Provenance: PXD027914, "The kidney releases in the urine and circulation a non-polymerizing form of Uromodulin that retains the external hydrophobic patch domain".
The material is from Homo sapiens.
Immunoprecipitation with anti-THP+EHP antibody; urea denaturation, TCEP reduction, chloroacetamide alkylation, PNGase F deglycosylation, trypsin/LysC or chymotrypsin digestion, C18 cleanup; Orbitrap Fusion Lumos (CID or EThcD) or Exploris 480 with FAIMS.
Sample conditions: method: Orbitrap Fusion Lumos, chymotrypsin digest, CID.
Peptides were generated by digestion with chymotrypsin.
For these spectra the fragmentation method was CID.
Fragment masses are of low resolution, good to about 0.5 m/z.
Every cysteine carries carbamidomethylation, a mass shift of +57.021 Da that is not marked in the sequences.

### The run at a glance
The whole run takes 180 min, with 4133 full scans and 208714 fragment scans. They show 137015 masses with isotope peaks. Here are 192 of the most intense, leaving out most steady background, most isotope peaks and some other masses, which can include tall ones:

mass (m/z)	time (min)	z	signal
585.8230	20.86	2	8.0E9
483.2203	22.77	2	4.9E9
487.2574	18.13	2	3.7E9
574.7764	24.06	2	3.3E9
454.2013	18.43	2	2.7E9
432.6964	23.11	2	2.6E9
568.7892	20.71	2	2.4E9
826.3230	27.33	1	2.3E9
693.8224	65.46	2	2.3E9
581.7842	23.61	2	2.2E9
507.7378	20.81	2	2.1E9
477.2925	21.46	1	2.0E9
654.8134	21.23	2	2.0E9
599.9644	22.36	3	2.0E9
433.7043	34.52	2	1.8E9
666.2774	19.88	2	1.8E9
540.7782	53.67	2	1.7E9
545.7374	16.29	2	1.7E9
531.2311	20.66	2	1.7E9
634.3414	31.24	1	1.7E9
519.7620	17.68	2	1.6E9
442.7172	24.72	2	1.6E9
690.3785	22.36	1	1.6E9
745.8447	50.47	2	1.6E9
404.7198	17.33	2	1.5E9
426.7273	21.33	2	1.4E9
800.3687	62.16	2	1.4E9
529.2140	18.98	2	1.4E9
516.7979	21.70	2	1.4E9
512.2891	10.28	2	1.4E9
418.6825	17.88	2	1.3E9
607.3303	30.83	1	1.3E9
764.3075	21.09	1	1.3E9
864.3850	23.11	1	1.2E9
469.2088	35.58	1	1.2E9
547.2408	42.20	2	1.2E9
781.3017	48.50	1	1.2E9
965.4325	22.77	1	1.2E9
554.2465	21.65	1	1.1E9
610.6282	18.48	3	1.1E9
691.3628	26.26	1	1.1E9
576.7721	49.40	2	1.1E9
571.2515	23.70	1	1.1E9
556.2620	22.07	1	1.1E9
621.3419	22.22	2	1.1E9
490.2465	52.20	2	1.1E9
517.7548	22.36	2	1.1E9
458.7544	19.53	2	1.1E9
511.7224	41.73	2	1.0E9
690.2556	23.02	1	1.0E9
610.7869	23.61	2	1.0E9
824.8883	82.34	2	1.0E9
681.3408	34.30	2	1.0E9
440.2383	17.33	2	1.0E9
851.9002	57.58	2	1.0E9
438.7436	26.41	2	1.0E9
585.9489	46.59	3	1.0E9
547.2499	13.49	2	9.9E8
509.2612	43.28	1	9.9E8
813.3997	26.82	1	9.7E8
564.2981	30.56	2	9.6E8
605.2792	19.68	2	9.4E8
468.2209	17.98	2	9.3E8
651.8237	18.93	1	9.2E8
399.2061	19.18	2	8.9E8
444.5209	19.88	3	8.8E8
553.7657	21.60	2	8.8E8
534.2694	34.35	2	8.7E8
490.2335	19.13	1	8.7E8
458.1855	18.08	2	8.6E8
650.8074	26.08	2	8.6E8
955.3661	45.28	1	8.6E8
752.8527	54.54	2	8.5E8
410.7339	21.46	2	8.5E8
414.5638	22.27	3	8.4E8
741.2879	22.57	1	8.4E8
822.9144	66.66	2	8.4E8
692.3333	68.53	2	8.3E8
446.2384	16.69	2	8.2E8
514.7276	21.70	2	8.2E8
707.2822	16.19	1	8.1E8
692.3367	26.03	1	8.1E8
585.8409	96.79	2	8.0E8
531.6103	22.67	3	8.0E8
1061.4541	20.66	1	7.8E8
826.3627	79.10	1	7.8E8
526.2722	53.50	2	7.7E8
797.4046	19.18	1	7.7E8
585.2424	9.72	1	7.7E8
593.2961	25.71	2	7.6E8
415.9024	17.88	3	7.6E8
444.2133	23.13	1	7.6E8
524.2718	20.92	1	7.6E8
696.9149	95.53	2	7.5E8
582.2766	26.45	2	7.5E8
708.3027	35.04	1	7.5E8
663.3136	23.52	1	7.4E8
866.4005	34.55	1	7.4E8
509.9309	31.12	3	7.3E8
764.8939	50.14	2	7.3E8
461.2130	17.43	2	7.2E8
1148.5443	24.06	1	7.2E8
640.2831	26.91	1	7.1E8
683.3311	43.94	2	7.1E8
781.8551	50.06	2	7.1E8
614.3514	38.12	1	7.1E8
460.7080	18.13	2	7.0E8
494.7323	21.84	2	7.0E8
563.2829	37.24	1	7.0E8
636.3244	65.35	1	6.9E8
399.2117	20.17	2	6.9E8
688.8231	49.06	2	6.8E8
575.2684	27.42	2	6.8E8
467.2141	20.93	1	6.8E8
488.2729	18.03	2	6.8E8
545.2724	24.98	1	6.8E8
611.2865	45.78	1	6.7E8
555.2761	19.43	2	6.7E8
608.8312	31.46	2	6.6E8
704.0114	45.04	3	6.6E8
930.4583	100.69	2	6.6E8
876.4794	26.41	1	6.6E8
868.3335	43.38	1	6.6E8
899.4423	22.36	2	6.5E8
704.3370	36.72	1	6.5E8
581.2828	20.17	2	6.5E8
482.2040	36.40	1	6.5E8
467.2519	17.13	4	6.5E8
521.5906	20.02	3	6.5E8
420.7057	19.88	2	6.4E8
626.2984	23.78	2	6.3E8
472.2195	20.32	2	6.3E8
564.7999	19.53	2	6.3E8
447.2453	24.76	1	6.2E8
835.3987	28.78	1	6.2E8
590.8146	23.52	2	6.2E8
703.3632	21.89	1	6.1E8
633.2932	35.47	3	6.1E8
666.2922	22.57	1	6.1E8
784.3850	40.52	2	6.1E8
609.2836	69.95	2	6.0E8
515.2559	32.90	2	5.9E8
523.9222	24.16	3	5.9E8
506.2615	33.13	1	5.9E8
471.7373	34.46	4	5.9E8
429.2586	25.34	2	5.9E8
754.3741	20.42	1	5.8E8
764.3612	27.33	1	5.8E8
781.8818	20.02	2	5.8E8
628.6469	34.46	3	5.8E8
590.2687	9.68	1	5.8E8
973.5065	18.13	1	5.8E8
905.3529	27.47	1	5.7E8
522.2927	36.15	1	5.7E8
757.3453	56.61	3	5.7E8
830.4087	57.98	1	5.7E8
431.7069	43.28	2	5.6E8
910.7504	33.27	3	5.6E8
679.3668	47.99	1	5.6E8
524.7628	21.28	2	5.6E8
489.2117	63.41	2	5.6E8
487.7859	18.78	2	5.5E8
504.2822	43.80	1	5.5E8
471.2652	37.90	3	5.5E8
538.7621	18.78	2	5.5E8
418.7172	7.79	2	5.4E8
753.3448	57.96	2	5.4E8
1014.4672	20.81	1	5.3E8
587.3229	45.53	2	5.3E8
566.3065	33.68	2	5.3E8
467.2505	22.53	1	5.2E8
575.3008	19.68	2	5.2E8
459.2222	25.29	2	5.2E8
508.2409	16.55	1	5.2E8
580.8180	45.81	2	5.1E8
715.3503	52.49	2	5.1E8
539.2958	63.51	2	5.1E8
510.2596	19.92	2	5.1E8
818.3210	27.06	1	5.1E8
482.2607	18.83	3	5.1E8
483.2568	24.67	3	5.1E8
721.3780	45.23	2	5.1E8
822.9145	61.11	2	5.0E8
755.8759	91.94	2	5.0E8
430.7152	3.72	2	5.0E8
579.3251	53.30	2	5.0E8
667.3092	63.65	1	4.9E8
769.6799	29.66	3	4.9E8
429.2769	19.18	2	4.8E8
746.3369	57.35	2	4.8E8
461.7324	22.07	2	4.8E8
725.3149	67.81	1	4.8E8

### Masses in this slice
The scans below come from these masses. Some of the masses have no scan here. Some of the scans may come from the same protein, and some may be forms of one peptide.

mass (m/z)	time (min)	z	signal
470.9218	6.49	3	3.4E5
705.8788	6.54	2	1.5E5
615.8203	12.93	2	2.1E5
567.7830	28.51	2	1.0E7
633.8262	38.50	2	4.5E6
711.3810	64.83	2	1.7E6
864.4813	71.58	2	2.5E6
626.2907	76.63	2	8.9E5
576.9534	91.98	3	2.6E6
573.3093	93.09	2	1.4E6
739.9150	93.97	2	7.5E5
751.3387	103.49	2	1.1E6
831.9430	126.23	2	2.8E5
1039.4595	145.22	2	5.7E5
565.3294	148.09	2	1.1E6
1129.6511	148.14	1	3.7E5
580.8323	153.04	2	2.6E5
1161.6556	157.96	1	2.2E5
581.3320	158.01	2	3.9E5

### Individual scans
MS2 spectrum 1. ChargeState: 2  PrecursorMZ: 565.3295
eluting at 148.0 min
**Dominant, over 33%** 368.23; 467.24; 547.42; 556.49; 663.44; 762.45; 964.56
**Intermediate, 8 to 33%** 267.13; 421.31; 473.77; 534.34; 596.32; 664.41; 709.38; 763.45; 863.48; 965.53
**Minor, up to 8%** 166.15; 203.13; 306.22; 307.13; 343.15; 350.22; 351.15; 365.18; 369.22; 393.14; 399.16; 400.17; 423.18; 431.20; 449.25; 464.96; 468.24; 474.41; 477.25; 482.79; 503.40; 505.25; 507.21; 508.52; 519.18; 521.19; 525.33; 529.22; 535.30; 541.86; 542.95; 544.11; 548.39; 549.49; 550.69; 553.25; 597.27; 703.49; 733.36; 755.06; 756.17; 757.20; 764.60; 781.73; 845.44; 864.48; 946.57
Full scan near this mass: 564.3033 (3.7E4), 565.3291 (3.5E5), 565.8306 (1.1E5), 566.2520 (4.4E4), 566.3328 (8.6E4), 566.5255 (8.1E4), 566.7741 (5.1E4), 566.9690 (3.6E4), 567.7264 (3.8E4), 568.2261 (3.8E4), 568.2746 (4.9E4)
Peak assignments:
ion	m/z
b7	762.45
precursor-H2O++	556.49
b6	663.44
b9	964.56
y3	368.23
y4	467.24
b5	534.34
b8	863.48
y5	596.32
b7 M+1	763.45
y2	267.13
b9 M+1	965.53
y6	709.38
b4	421.31
b6 M+1	664.41
b9-H2O	946.57
y1	166.15
y4 M+1	468.24
b8 M+1	864.48
b5 M+1	535.30
y3 M+1	369.22
y4-H2O	449.25
y3-H2O	350.22
y5 M+1	597.27
b8-H2O	845.44
Best match: IPPLLEVTTF
Assignment confidence: 99%
Next best: nothing close
Protein: Proton-coupled amino acid transporter 2 (SLC36A2, Q495M3) (or a close relative)

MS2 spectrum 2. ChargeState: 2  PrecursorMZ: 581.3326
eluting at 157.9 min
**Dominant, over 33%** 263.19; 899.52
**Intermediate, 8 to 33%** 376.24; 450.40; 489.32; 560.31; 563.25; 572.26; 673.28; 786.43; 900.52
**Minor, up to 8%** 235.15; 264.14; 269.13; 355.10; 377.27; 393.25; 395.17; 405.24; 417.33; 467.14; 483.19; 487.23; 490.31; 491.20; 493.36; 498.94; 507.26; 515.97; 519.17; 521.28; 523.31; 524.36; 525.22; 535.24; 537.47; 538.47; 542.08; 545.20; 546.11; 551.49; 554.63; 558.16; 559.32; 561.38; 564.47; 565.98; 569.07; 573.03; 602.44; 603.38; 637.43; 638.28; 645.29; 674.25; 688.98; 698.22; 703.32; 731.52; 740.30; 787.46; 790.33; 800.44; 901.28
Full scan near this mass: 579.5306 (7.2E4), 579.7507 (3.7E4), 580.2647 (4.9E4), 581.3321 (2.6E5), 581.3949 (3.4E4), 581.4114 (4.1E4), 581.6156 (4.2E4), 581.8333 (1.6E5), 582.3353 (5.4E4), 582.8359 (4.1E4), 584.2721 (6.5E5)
Peak assignments:
ion	m/z
b8	899.52
y2	263.19
b6	673.28
b7	786.43
y3	376.24
b8 M+1	900.52
y4	489.32
b5	560.31
precursor-H2O++	572.26
y5	602.44
b7 M+1	787.46
b6 M+1	674.25
b5 M+1	561.38
y4 M+1	490.31
y5 M+1	603.38
y3 M+1	377.27
Best match: LGEM(+15.99)ILLLPF
Assignment confidence: 90%
Next best: nothing close

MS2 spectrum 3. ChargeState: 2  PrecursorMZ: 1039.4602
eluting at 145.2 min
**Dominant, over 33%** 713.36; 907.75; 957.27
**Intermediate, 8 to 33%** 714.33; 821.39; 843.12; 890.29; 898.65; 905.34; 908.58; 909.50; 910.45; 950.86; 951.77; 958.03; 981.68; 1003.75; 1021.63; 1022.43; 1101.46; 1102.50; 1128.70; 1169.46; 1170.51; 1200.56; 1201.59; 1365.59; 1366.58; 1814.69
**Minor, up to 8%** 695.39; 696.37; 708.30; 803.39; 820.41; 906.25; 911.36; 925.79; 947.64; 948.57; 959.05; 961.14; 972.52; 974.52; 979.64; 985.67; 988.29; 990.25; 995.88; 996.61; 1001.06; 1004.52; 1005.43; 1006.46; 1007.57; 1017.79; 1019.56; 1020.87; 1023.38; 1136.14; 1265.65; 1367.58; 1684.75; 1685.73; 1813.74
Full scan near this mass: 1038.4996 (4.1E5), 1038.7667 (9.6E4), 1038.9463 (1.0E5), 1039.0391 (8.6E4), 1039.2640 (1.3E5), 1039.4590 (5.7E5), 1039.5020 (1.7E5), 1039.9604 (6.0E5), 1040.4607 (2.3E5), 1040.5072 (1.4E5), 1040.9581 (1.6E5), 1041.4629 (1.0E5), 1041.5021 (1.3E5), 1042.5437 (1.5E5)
Peak assignments:
ion	m/z
b7	713.36
b9	909.50
y10	1169.46
b7 M+1	714.33
y12	1365.59
y12 M+1	1366.58
y10 M+1	1170.51
b9 M+1	910.45
b10-H2O	1022.43
b16 M+1	1685.73
b17	1813.74
b16	1684.75
b7-H2O	695.39
b10-H2O M+1	1023.38
Best match: CPTGSPIPVMEGDDDIEVF
Assignment confidence: 90%
Next best: nothing close
Protein: Bis(monoacylglycero)phosphate synthase CLN5 (CLN5, O75503)

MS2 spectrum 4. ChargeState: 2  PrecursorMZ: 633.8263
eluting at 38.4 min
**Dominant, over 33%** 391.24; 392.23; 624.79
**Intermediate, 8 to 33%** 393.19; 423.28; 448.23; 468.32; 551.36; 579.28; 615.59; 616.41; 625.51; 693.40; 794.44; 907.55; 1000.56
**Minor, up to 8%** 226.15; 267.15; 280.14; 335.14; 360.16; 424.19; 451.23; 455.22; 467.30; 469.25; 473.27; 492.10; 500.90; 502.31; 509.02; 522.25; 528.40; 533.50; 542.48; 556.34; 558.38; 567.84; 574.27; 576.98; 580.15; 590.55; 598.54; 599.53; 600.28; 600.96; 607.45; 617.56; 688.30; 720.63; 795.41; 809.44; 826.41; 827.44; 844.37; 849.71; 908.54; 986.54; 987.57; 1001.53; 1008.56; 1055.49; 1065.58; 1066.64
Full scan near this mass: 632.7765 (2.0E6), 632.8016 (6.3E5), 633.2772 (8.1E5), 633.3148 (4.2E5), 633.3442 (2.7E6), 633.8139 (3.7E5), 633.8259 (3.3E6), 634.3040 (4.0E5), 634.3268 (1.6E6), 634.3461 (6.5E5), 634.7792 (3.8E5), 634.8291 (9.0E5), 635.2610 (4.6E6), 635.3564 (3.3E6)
Peak assignments:
ion	m/z
precursor-H2O++	624.79
y7	794.44
y3	423.28
b11++	551.36
b10	1000.56
y8	907.55
y6	693.40
y5	579.28
y10	1065.58
b9-NH3	827.44
b5-H2O	455.22
b9	844.37
b9-H2O	826.41
y2	267.15
y7 M+1	795.41
b4	360.16
b5	473.27
b10 M+1	1001.53
y8 M+1	908.54
y9	1008.56
y4	522.25
b6	574.27
y3 M+1	424.19
y5 M+1	580.15
b6-H2O	556.34
y10 M+1	1066.64
b7	688.30
Best match: NSGTLTNGVRTF
Assignment confidence: 99%
Next best: nothing close

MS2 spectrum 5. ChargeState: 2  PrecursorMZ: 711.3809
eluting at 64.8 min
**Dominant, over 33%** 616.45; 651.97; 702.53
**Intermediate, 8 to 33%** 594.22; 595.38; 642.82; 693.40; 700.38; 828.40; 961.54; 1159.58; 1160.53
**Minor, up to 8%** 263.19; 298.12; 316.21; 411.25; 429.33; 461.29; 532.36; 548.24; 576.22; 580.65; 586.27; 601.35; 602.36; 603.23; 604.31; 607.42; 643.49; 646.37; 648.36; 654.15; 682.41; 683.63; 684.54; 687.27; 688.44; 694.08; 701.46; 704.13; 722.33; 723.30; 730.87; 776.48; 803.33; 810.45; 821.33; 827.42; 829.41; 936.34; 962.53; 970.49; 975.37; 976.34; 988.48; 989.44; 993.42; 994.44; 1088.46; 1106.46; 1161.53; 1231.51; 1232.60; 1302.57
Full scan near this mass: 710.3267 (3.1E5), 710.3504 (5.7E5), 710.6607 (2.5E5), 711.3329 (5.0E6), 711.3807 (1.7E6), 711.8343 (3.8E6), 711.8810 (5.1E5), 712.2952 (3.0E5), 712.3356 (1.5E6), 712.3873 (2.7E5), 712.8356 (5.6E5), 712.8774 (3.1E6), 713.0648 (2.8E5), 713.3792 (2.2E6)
Peak assignments:
ion	m/z
precursor-H2O++	702.53
b10	961.54
b12	1159.58
b12 M+1	1160.53
y2	263.19
y4	461.29
b10 M+1	962.53
y7	646.37
b7	776.48
y5	532.36
Best match: VLGHLQQGGAPTPF
Assignment confidence: 75%
Next best: something unlisted, probability 25%
Protein: ATP-dependent 6-phosphofructokinase, liver type (PFKL, P17858), if the peptide is right

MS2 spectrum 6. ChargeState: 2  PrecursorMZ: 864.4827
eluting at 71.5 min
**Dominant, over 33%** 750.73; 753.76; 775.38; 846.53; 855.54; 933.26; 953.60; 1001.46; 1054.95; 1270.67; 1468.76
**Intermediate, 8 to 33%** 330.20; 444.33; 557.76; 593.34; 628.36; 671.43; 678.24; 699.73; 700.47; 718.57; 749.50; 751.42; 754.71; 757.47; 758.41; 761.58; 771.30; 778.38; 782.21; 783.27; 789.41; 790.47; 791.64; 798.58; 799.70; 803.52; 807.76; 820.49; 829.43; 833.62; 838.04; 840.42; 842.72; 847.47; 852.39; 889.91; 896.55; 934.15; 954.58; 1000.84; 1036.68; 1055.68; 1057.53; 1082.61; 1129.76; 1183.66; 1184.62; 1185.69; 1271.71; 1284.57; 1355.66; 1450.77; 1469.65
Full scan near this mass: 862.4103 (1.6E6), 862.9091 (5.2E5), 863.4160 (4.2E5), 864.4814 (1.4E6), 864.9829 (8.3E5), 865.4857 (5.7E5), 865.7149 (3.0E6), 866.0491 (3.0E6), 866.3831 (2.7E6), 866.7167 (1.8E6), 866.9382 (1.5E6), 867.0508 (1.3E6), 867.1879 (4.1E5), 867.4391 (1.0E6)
Peak assignments:
ion	m/z
y10	953.60
y13	1270.67
b15	1468.76
precursor-H2O++	855.54
y15++	750.73
b7	775.38
b13	1284.57
b7-NH3	758.41
y9	896.55
y12	1183.66
y11	1082.61
b14	1355.66
y13 M+1	1271.71
y10 M+1	954.58
b10	1057.53
y7	671.43
y4	444.33
b11++	557.76
b12	1185.69
b12++	593.34
b6-H2O	628.36
b3	330.20
b15-H2O	1450.77
y12 M+1	1184.62
b15 M+1	1469.65
Best match: (+42.01)-SVTKSTEGPQGAVAIKL
Assignment confidence: 99%
Next best: nothing close
Protein: Proton-coupled amino acid transporter 2 (SLC36A2, Q495M3)

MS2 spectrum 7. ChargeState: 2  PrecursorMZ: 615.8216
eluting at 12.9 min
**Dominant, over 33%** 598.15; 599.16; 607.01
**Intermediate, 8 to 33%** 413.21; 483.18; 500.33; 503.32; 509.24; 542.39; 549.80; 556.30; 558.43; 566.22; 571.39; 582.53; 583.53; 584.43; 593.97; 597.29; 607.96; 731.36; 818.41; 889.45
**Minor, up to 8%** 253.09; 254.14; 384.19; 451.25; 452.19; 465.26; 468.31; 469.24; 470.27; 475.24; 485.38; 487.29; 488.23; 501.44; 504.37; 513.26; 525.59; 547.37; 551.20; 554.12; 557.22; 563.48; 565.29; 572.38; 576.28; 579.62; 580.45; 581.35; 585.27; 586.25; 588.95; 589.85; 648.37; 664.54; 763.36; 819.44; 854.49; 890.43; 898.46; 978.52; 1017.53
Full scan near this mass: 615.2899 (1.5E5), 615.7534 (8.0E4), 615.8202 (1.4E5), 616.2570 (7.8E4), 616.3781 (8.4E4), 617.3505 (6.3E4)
Peak assignments:
ion	m/z
precursor-H2O++	607.01
b6	597.29
y11-H2O++	549.80
y10++	509.24
b11++	556.30
y9	889.45
b5	500.33
y7	731.36
b4	413.21
b5-NH3	483.18
y8	818.41
y5-NH3	488.23
y10	1017.53
y9 M+1	890.43
y5-H2O	487.29
y8 M+1	819.44
b8	854.49
Best match: NVKASPEKGAET
Assignment confidence: 99%
Next best: nothing close
Protein: Bis(monoacylglycero)phosphate synthase CLN5 (CLN5, O75503)

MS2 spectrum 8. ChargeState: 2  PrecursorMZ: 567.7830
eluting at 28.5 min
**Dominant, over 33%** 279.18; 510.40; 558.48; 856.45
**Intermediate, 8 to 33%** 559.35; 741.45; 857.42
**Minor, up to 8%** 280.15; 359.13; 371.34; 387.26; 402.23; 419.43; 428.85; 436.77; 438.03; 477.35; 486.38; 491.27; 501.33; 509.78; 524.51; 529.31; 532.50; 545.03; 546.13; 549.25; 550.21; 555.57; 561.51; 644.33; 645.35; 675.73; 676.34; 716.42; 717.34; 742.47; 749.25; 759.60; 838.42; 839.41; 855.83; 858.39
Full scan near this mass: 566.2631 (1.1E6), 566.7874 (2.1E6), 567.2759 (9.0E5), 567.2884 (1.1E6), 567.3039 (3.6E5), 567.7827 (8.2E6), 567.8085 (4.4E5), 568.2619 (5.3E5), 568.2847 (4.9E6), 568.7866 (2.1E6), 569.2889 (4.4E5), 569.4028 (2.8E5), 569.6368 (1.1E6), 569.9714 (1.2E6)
Peak assignments:
ion	m/z
y8++	510.40
b7	856.45
y2	279.18
precursor-H2O++	558.48
b6	741.45
b7 M+1	857.42
b5	644.33
y6	716.42
y4	491.27
b6 M+1	742.47
b7-H2O	838.42
y8-H2O++	501.33
b5 M+1	645.35
y6 M+1	717.34
Best match: DFRPKPDPY
Assignment confidence: 98%
Next best: nothing close
Protein: Bis(monoacylglycero)phosphate synthase CLN5 (CLN5, O75503)

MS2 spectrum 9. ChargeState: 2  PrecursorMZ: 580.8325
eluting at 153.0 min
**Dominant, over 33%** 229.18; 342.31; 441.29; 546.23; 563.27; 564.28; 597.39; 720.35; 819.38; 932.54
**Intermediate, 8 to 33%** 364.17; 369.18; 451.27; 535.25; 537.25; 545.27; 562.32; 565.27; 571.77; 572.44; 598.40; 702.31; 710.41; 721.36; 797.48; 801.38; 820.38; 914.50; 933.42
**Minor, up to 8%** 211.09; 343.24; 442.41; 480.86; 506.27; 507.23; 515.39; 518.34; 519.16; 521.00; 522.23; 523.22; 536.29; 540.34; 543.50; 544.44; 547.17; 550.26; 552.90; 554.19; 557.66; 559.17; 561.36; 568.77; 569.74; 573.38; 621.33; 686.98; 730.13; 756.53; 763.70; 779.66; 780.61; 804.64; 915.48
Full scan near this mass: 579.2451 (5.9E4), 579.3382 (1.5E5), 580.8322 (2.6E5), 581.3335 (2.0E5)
Peak assignments:
ion	m/z
b8	819.38
y3	342.31
y2	229.18
b9	932.54
y6	597.39
b7	720.35
b5	564.28
y4	441.29
b5-H2O	546.23
b9-H2O	914.50
precursor-H2O++	571.77
b8 M+1	820.38
b9 M+1	933.42
b8-H2O	801.38
y7	710.41
b7-H2O	702.31
b7 M+1	721.36
b4	451.27
b5 M+1	565.27
b3	364.17
y8	797.48
y6 M+1	598.40
b6	621.33
y5	540.34
b5-H2O M+1	547.17
y2-H2O	211.09
b9-H2O M+1	915.48
y4 M+1	442.41
Best match: SFESIGVVLPL
Assignment confidence: 99%
Next best: nothing close
Protein: Proton-coupled amino acid transporter 2 (SLC36A2, Q495M3)

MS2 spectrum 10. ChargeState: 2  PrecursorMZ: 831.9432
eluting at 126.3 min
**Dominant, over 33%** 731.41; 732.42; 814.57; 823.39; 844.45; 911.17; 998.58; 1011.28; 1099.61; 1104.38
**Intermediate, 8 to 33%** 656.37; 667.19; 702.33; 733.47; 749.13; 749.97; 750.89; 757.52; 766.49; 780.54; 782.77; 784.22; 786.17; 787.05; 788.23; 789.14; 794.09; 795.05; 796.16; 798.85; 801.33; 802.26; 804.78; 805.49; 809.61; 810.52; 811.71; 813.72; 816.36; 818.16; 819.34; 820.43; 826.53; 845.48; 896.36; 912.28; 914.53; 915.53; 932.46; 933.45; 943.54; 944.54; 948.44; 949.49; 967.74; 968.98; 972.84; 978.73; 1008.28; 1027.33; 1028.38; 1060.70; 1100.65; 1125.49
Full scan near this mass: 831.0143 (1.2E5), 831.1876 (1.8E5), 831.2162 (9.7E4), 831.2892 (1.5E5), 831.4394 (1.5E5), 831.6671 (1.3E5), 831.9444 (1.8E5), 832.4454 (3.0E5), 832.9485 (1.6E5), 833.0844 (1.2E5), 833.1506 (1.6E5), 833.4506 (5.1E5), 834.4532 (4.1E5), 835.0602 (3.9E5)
Compared with scan 9, this peptide measures about 502.22 Da heavier. The peaks in common include scan 9's b8 and b9. Moved by the same mass: that scan's y2 to 731.41 (y6 here), y3 to 844.45 (y7 here), y4 to 943.54 (y8 here), y6 to 1099.61 (y10 here).
Peak assignments:
ion	m/z
y6	731.41
y6 M+1	732.42
y7	844.45
y10	1099.61
b9-H2O	914.53
b9	932.46
y8	943.54
y10 M+1	1100.65
y7 M+1	845.48
b8	819.34
b9-H2O M+1	915.53
y8 M+1	944.54
b7-H2O	702.33
Best match: SFESIGVVLPLENKM
Assignment confidence: 85%
Next best: something unlisted, probability 15%
Protein: Proton-coupled amino acid transporter 2 (SLC36A2, Q495M3)

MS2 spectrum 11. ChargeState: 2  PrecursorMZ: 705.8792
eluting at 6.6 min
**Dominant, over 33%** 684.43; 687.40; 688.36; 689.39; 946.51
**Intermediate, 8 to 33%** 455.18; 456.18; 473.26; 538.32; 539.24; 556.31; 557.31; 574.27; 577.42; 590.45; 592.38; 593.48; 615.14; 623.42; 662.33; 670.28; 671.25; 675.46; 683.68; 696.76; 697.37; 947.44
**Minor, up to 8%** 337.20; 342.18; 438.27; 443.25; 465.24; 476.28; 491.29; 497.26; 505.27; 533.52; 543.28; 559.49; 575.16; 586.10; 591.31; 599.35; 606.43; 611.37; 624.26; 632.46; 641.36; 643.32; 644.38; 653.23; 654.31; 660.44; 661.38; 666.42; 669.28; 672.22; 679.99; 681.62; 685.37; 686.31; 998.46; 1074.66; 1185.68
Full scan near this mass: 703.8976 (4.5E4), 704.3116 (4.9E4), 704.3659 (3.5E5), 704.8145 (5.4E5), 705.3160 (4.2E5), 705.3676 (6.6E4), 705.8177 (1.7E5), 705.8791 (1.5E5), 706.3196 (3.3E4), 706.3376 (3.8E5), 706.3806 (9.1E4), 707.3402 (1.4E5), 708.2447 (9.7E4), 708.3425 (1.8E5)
Peak assignments:
ion	m/z
y8	946.51
precursor-H2O++	696.76
y11++	670.28
y8 M+1	947.44
b11++	623.42
b3	337.20
y9	1074.66
b4	465.24
y10-NH3	1185.68
b6-H2O	641.36
y5-H2O	606.43
Best match: AHQKPPKEKSNF
Assignment confidence: 90%
Next best: nothing close
Protein: ATP-dependent 6-phosphofructokinase, liver type (PFKL, P17858)

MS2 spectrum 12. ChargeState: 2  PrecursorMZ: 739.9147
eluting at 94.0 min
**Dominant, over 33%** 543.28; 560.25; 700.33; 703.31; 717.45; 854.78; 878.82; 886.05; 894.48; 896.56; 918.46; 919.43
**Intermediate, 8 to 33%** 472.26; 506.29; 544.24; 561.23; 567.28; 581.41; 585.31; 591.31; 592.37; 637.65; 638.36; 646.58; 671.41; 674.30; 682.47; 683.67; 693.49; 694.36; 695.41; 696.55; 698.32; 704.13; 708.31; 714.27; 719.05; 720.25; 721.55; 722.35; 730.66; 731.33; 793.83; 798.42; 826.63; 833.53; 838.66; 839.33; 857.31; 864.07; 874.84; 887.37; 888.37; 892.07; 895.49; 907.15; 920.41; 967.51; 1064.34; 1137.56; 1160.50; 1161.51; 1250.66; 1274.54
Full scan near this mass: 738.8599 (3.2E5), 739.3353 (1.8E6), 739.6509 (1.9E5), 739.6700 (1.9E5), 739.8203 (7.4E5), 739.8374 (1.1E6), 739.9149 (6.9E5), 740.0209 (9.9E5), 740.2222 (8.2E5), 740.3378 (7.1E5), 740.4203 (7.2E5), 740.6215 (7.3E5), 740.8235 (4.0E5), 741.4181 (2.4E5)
Peak assignments:
ion	m/z
y8	894.48
y5 or b5	585.31
b11	1250.66
y8 M+1	895.49
y6	682.47
b4	472.26
b5-H2O	567.28
b10	1137.56
Best match: ITQEIPDPSRLPL
Assignment confidence: 85%
Next best: MLRAISVFIKDW, probability 10%
Protein: Proton-coupled amino acid transporter 2 (SLC36A2, Q495M3)

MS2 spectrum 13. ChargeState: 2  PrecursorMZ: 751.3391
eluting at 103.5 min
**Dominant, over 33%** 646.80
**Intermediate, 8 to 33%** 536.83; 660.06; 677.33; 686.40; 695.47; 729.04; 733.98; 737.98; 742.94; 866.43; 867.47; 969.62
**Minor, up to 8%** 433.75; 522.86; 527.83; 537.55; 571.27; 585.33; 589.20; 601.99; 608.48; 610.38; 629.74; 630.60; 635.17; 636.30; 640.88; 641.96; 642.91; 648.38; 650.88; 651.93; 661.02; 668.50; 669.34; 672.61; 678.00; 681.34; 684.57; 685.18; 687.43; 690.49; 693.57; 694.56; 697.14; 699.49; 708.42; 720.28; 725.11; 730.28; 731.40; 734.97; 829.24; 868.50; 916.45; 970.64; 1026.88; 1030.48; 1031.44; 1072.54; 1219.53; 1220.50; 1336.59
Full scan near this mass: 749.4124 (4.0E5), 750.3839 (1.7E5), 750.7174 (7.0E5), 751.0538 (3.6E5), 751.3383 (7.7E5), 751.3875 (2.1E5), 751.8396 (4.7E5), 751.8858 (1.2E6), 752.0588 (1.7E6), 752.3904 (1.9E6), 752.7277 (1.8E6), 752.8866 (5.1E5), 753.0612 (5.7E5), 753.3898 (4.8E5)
Peak assignments:
ion	m/z
b6	635.17
a7	720.28
b6 M+1	636.30
Best match: SGEPTYLGN(+0.98)ETSVF
Assignment confidence: 80%
Next best: something unlisted, probability 20%
Protein: Bis(monoacylglycero)phosphate synthase CLN5 (CLN5, O75503), if the peptide is right

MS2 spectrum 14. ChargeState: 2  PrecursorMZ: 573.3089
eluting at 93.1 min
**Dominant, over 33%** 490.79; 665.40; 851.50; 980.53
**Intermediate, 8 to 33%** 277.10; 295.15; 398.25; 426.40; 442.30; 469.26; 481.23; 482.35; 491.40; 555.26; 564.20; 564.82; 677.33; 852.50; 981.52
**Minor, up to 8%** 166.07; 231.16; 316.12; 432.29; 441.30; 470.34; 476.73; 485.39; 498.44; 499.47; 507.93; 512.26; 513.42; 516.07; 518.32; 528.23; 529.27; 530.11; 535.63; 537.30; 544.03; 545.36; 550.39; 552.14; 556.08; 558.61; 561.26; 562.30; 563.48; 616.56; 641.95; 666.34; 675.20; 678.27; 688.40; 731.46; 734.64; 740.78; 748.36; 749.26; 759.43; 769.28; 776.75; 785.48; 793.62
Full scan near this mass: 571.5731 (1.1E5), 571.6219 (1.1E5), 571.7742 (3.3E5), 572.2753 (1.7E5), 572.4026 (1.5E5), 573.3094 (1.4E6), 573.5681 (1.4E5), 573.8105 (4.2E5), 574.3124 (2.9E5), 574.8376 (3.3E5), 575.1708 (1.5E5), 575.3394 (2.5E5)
Peak assignments:
ion	m/z
b8++	490.79
b7	851.50
b8	980.53
b6	665.40
precursor-H2O++	564.20
y3	481.23
b4	469.26
y5	677.33
y2-H2O	277.10
b7++	426.40
b7 M+1	852.50
b8 M+1	981.52
y2	295.15
b3	398.25
b6 M+1	666.34
y6	748.36
y5 M+1	678.27
y1	166.07
b4 M+1	470.34
a4	441.30
y6 M+1	749.26
Best match: RLQAPVWEF
Assignment confidence: 95%
Next best: nothing close
Protein: Bis(monoacylglycero)phosphate synthase CLN5 (CLN5, O75503)

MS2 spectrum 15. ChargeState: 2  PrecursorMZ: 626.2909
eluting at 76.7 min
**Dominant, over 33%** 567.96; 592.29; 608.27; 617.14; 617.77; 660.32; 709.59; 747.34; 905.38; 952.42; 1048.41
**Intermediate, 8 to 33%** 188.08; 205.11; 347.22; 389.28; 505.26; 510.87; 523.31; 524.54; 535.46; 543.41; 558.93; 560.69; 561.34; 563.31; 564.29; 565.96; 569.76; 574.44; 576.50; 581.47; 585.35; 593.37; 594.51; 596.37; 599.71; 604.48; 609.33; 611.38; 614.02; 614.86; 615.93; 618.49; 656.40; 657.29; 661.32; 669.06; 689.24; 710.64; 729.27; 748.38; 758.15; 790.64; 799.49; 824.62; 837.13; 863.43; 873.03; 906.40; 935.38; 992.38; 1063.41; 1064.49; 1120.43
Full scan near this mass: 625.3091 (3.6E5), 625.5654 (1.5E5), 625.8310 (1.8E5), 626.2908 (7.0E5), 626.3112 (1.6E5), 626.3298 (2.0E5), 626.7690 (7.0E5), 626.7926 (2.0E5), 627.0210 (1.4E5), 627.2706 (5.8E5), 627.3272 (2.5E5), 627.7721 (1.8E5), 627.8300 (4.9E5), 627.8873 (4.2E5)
Peak assignments:
ion	m/z
y7	660.32
precursor-H2O++	617.14
b5	592.29
y8	747.34
b8	905.38
b10	1063.41
b4	505.26
b5 M+1	593.37
y8 M+1	748.38
b11	1120.43
y7 M+1	661.32
y4	347.22
b9	992.38
b6	689.24
y6	563.31
b10 M+1	1064.49
b8 M+1	906.40
Best match: FLDESPSESAGL
Assignment confidence: 99%
Next best: nothing close
Protein: Proton-coupled amino acid transporter 2 (SLC36A2, Q495M3)

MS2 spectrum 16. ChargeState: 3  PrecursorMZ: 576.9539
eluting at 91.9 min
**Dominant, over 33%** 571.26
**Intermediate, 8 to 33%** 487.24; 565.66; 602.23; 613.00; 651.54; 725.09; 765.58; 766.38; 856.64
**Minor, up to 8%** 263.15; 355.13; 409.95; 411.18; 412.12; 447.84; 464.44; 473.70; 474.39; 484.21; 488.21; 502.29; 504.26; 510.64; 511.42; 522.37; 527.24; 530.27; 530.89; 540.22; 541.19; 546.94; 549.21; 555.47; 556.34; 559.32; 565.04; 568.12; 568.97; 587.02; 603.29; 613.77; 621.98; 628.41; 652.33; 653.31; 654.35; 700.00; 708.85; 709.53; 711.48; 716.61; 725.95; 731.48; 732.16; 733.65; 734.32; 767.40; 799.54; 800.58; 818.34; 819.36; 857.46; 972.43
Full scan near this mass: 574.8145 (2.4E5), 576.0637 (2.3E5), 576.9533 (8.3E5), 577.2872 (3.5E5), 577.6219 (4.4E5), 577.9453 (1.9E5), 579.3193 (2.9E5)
Peak assignments:
ion	m/z
precursor-H2O+++	571.26
b13-H2O++	725.09
b11-H2O++	613.00
y13++	765.58
y11++	651.54
y4	487.24
y5	602.23
y12++	708.85
y8++	473.70
y2	263.15
y7	818.34
y10++	587.02
b6-NH3	653.31
y9++	530.27
y4 M+1	488.21
b5-NH3	540.22
y5 M+1	603.29
b11++	621.98
b6-NH3 M+1	654.35
y7 M+1	819.36
Best match: QALDELLKSEDSHPF
Assignment confidence: 99%
Next best: nothing close
Protein: Proton-coupled amino acid transporter 2 (SLC36A2, Q495M3)

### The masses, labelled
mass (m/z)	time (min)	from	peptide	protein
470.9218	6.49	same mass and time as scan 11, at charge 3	AHQKPPKEKSNF	PFKL
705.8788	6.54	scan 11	AHQKPPKEKSNF	PFKL
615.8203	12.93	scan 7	NVKASPEKGAET	CLN5
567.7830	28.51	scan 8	DFRPKPDPY	CLN5
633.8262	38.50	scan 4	NSGTLTNGVRTF	-
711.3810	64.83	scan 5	VLGHLQQGGAPTPF (uncertain)	PFKL, if the peptide is right
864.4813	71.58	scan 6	(+42.01)-SVTKSTEGPQGAVAIKL	SLC36A2
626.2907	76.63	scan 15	FLDESPSESAGL	SLC36A2
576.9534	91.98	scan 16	QALDELLKSEDSHPF	SLC36A2
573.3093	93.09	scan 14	RLQAPVWEF	CLN5
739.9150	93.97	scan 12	ITQEIPDPSRLPL	SLC36A2
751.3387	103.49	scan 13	SGEPTYLGN(+0.98)ETSVF (uncertain)	CLN5, if the peptide is right
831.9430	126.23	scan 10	SFESIGVVLPLENKM	SLC36A2
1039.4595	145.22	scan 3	CPTGSPIPVMEGDDDIEVF	CLN5
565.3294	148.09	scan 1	IPPLLEVTTF	SLC36A2 (or a close relative)
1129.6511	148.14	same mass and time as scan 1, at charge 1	IPPLLEVTTF	SLC36A2 (or a close relative)
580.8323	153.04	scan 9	SFESIGVVLPL	SLC36A2
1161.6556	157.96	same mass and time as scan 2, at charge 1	LGEM(+15.99)ILLLPF	-
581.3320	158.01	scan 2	LGEM(+15.99)ILLLPF	-

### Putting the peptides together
- Scans 1, 6, 9, 10, 12, 15 and 16: 7 peptides of Proton-coupled amino acid transporter 2 (SLC36A2, Q495M3). These scans cover residues 2-18, 37-48, 246-258, 275-289, 422-431 and 461-475 of its 483 residues. 1 of the peptides could also come from a close relative.
- Scans 3, 7, 8 and 14: 4 peptides of Bis(monoacylglycero)phosphate synthase CLN5 (CLN5, O75503). These scans cover residues 61-69, 77-104 and 213-224 of its 358 residues. Scan 13 may belong here too.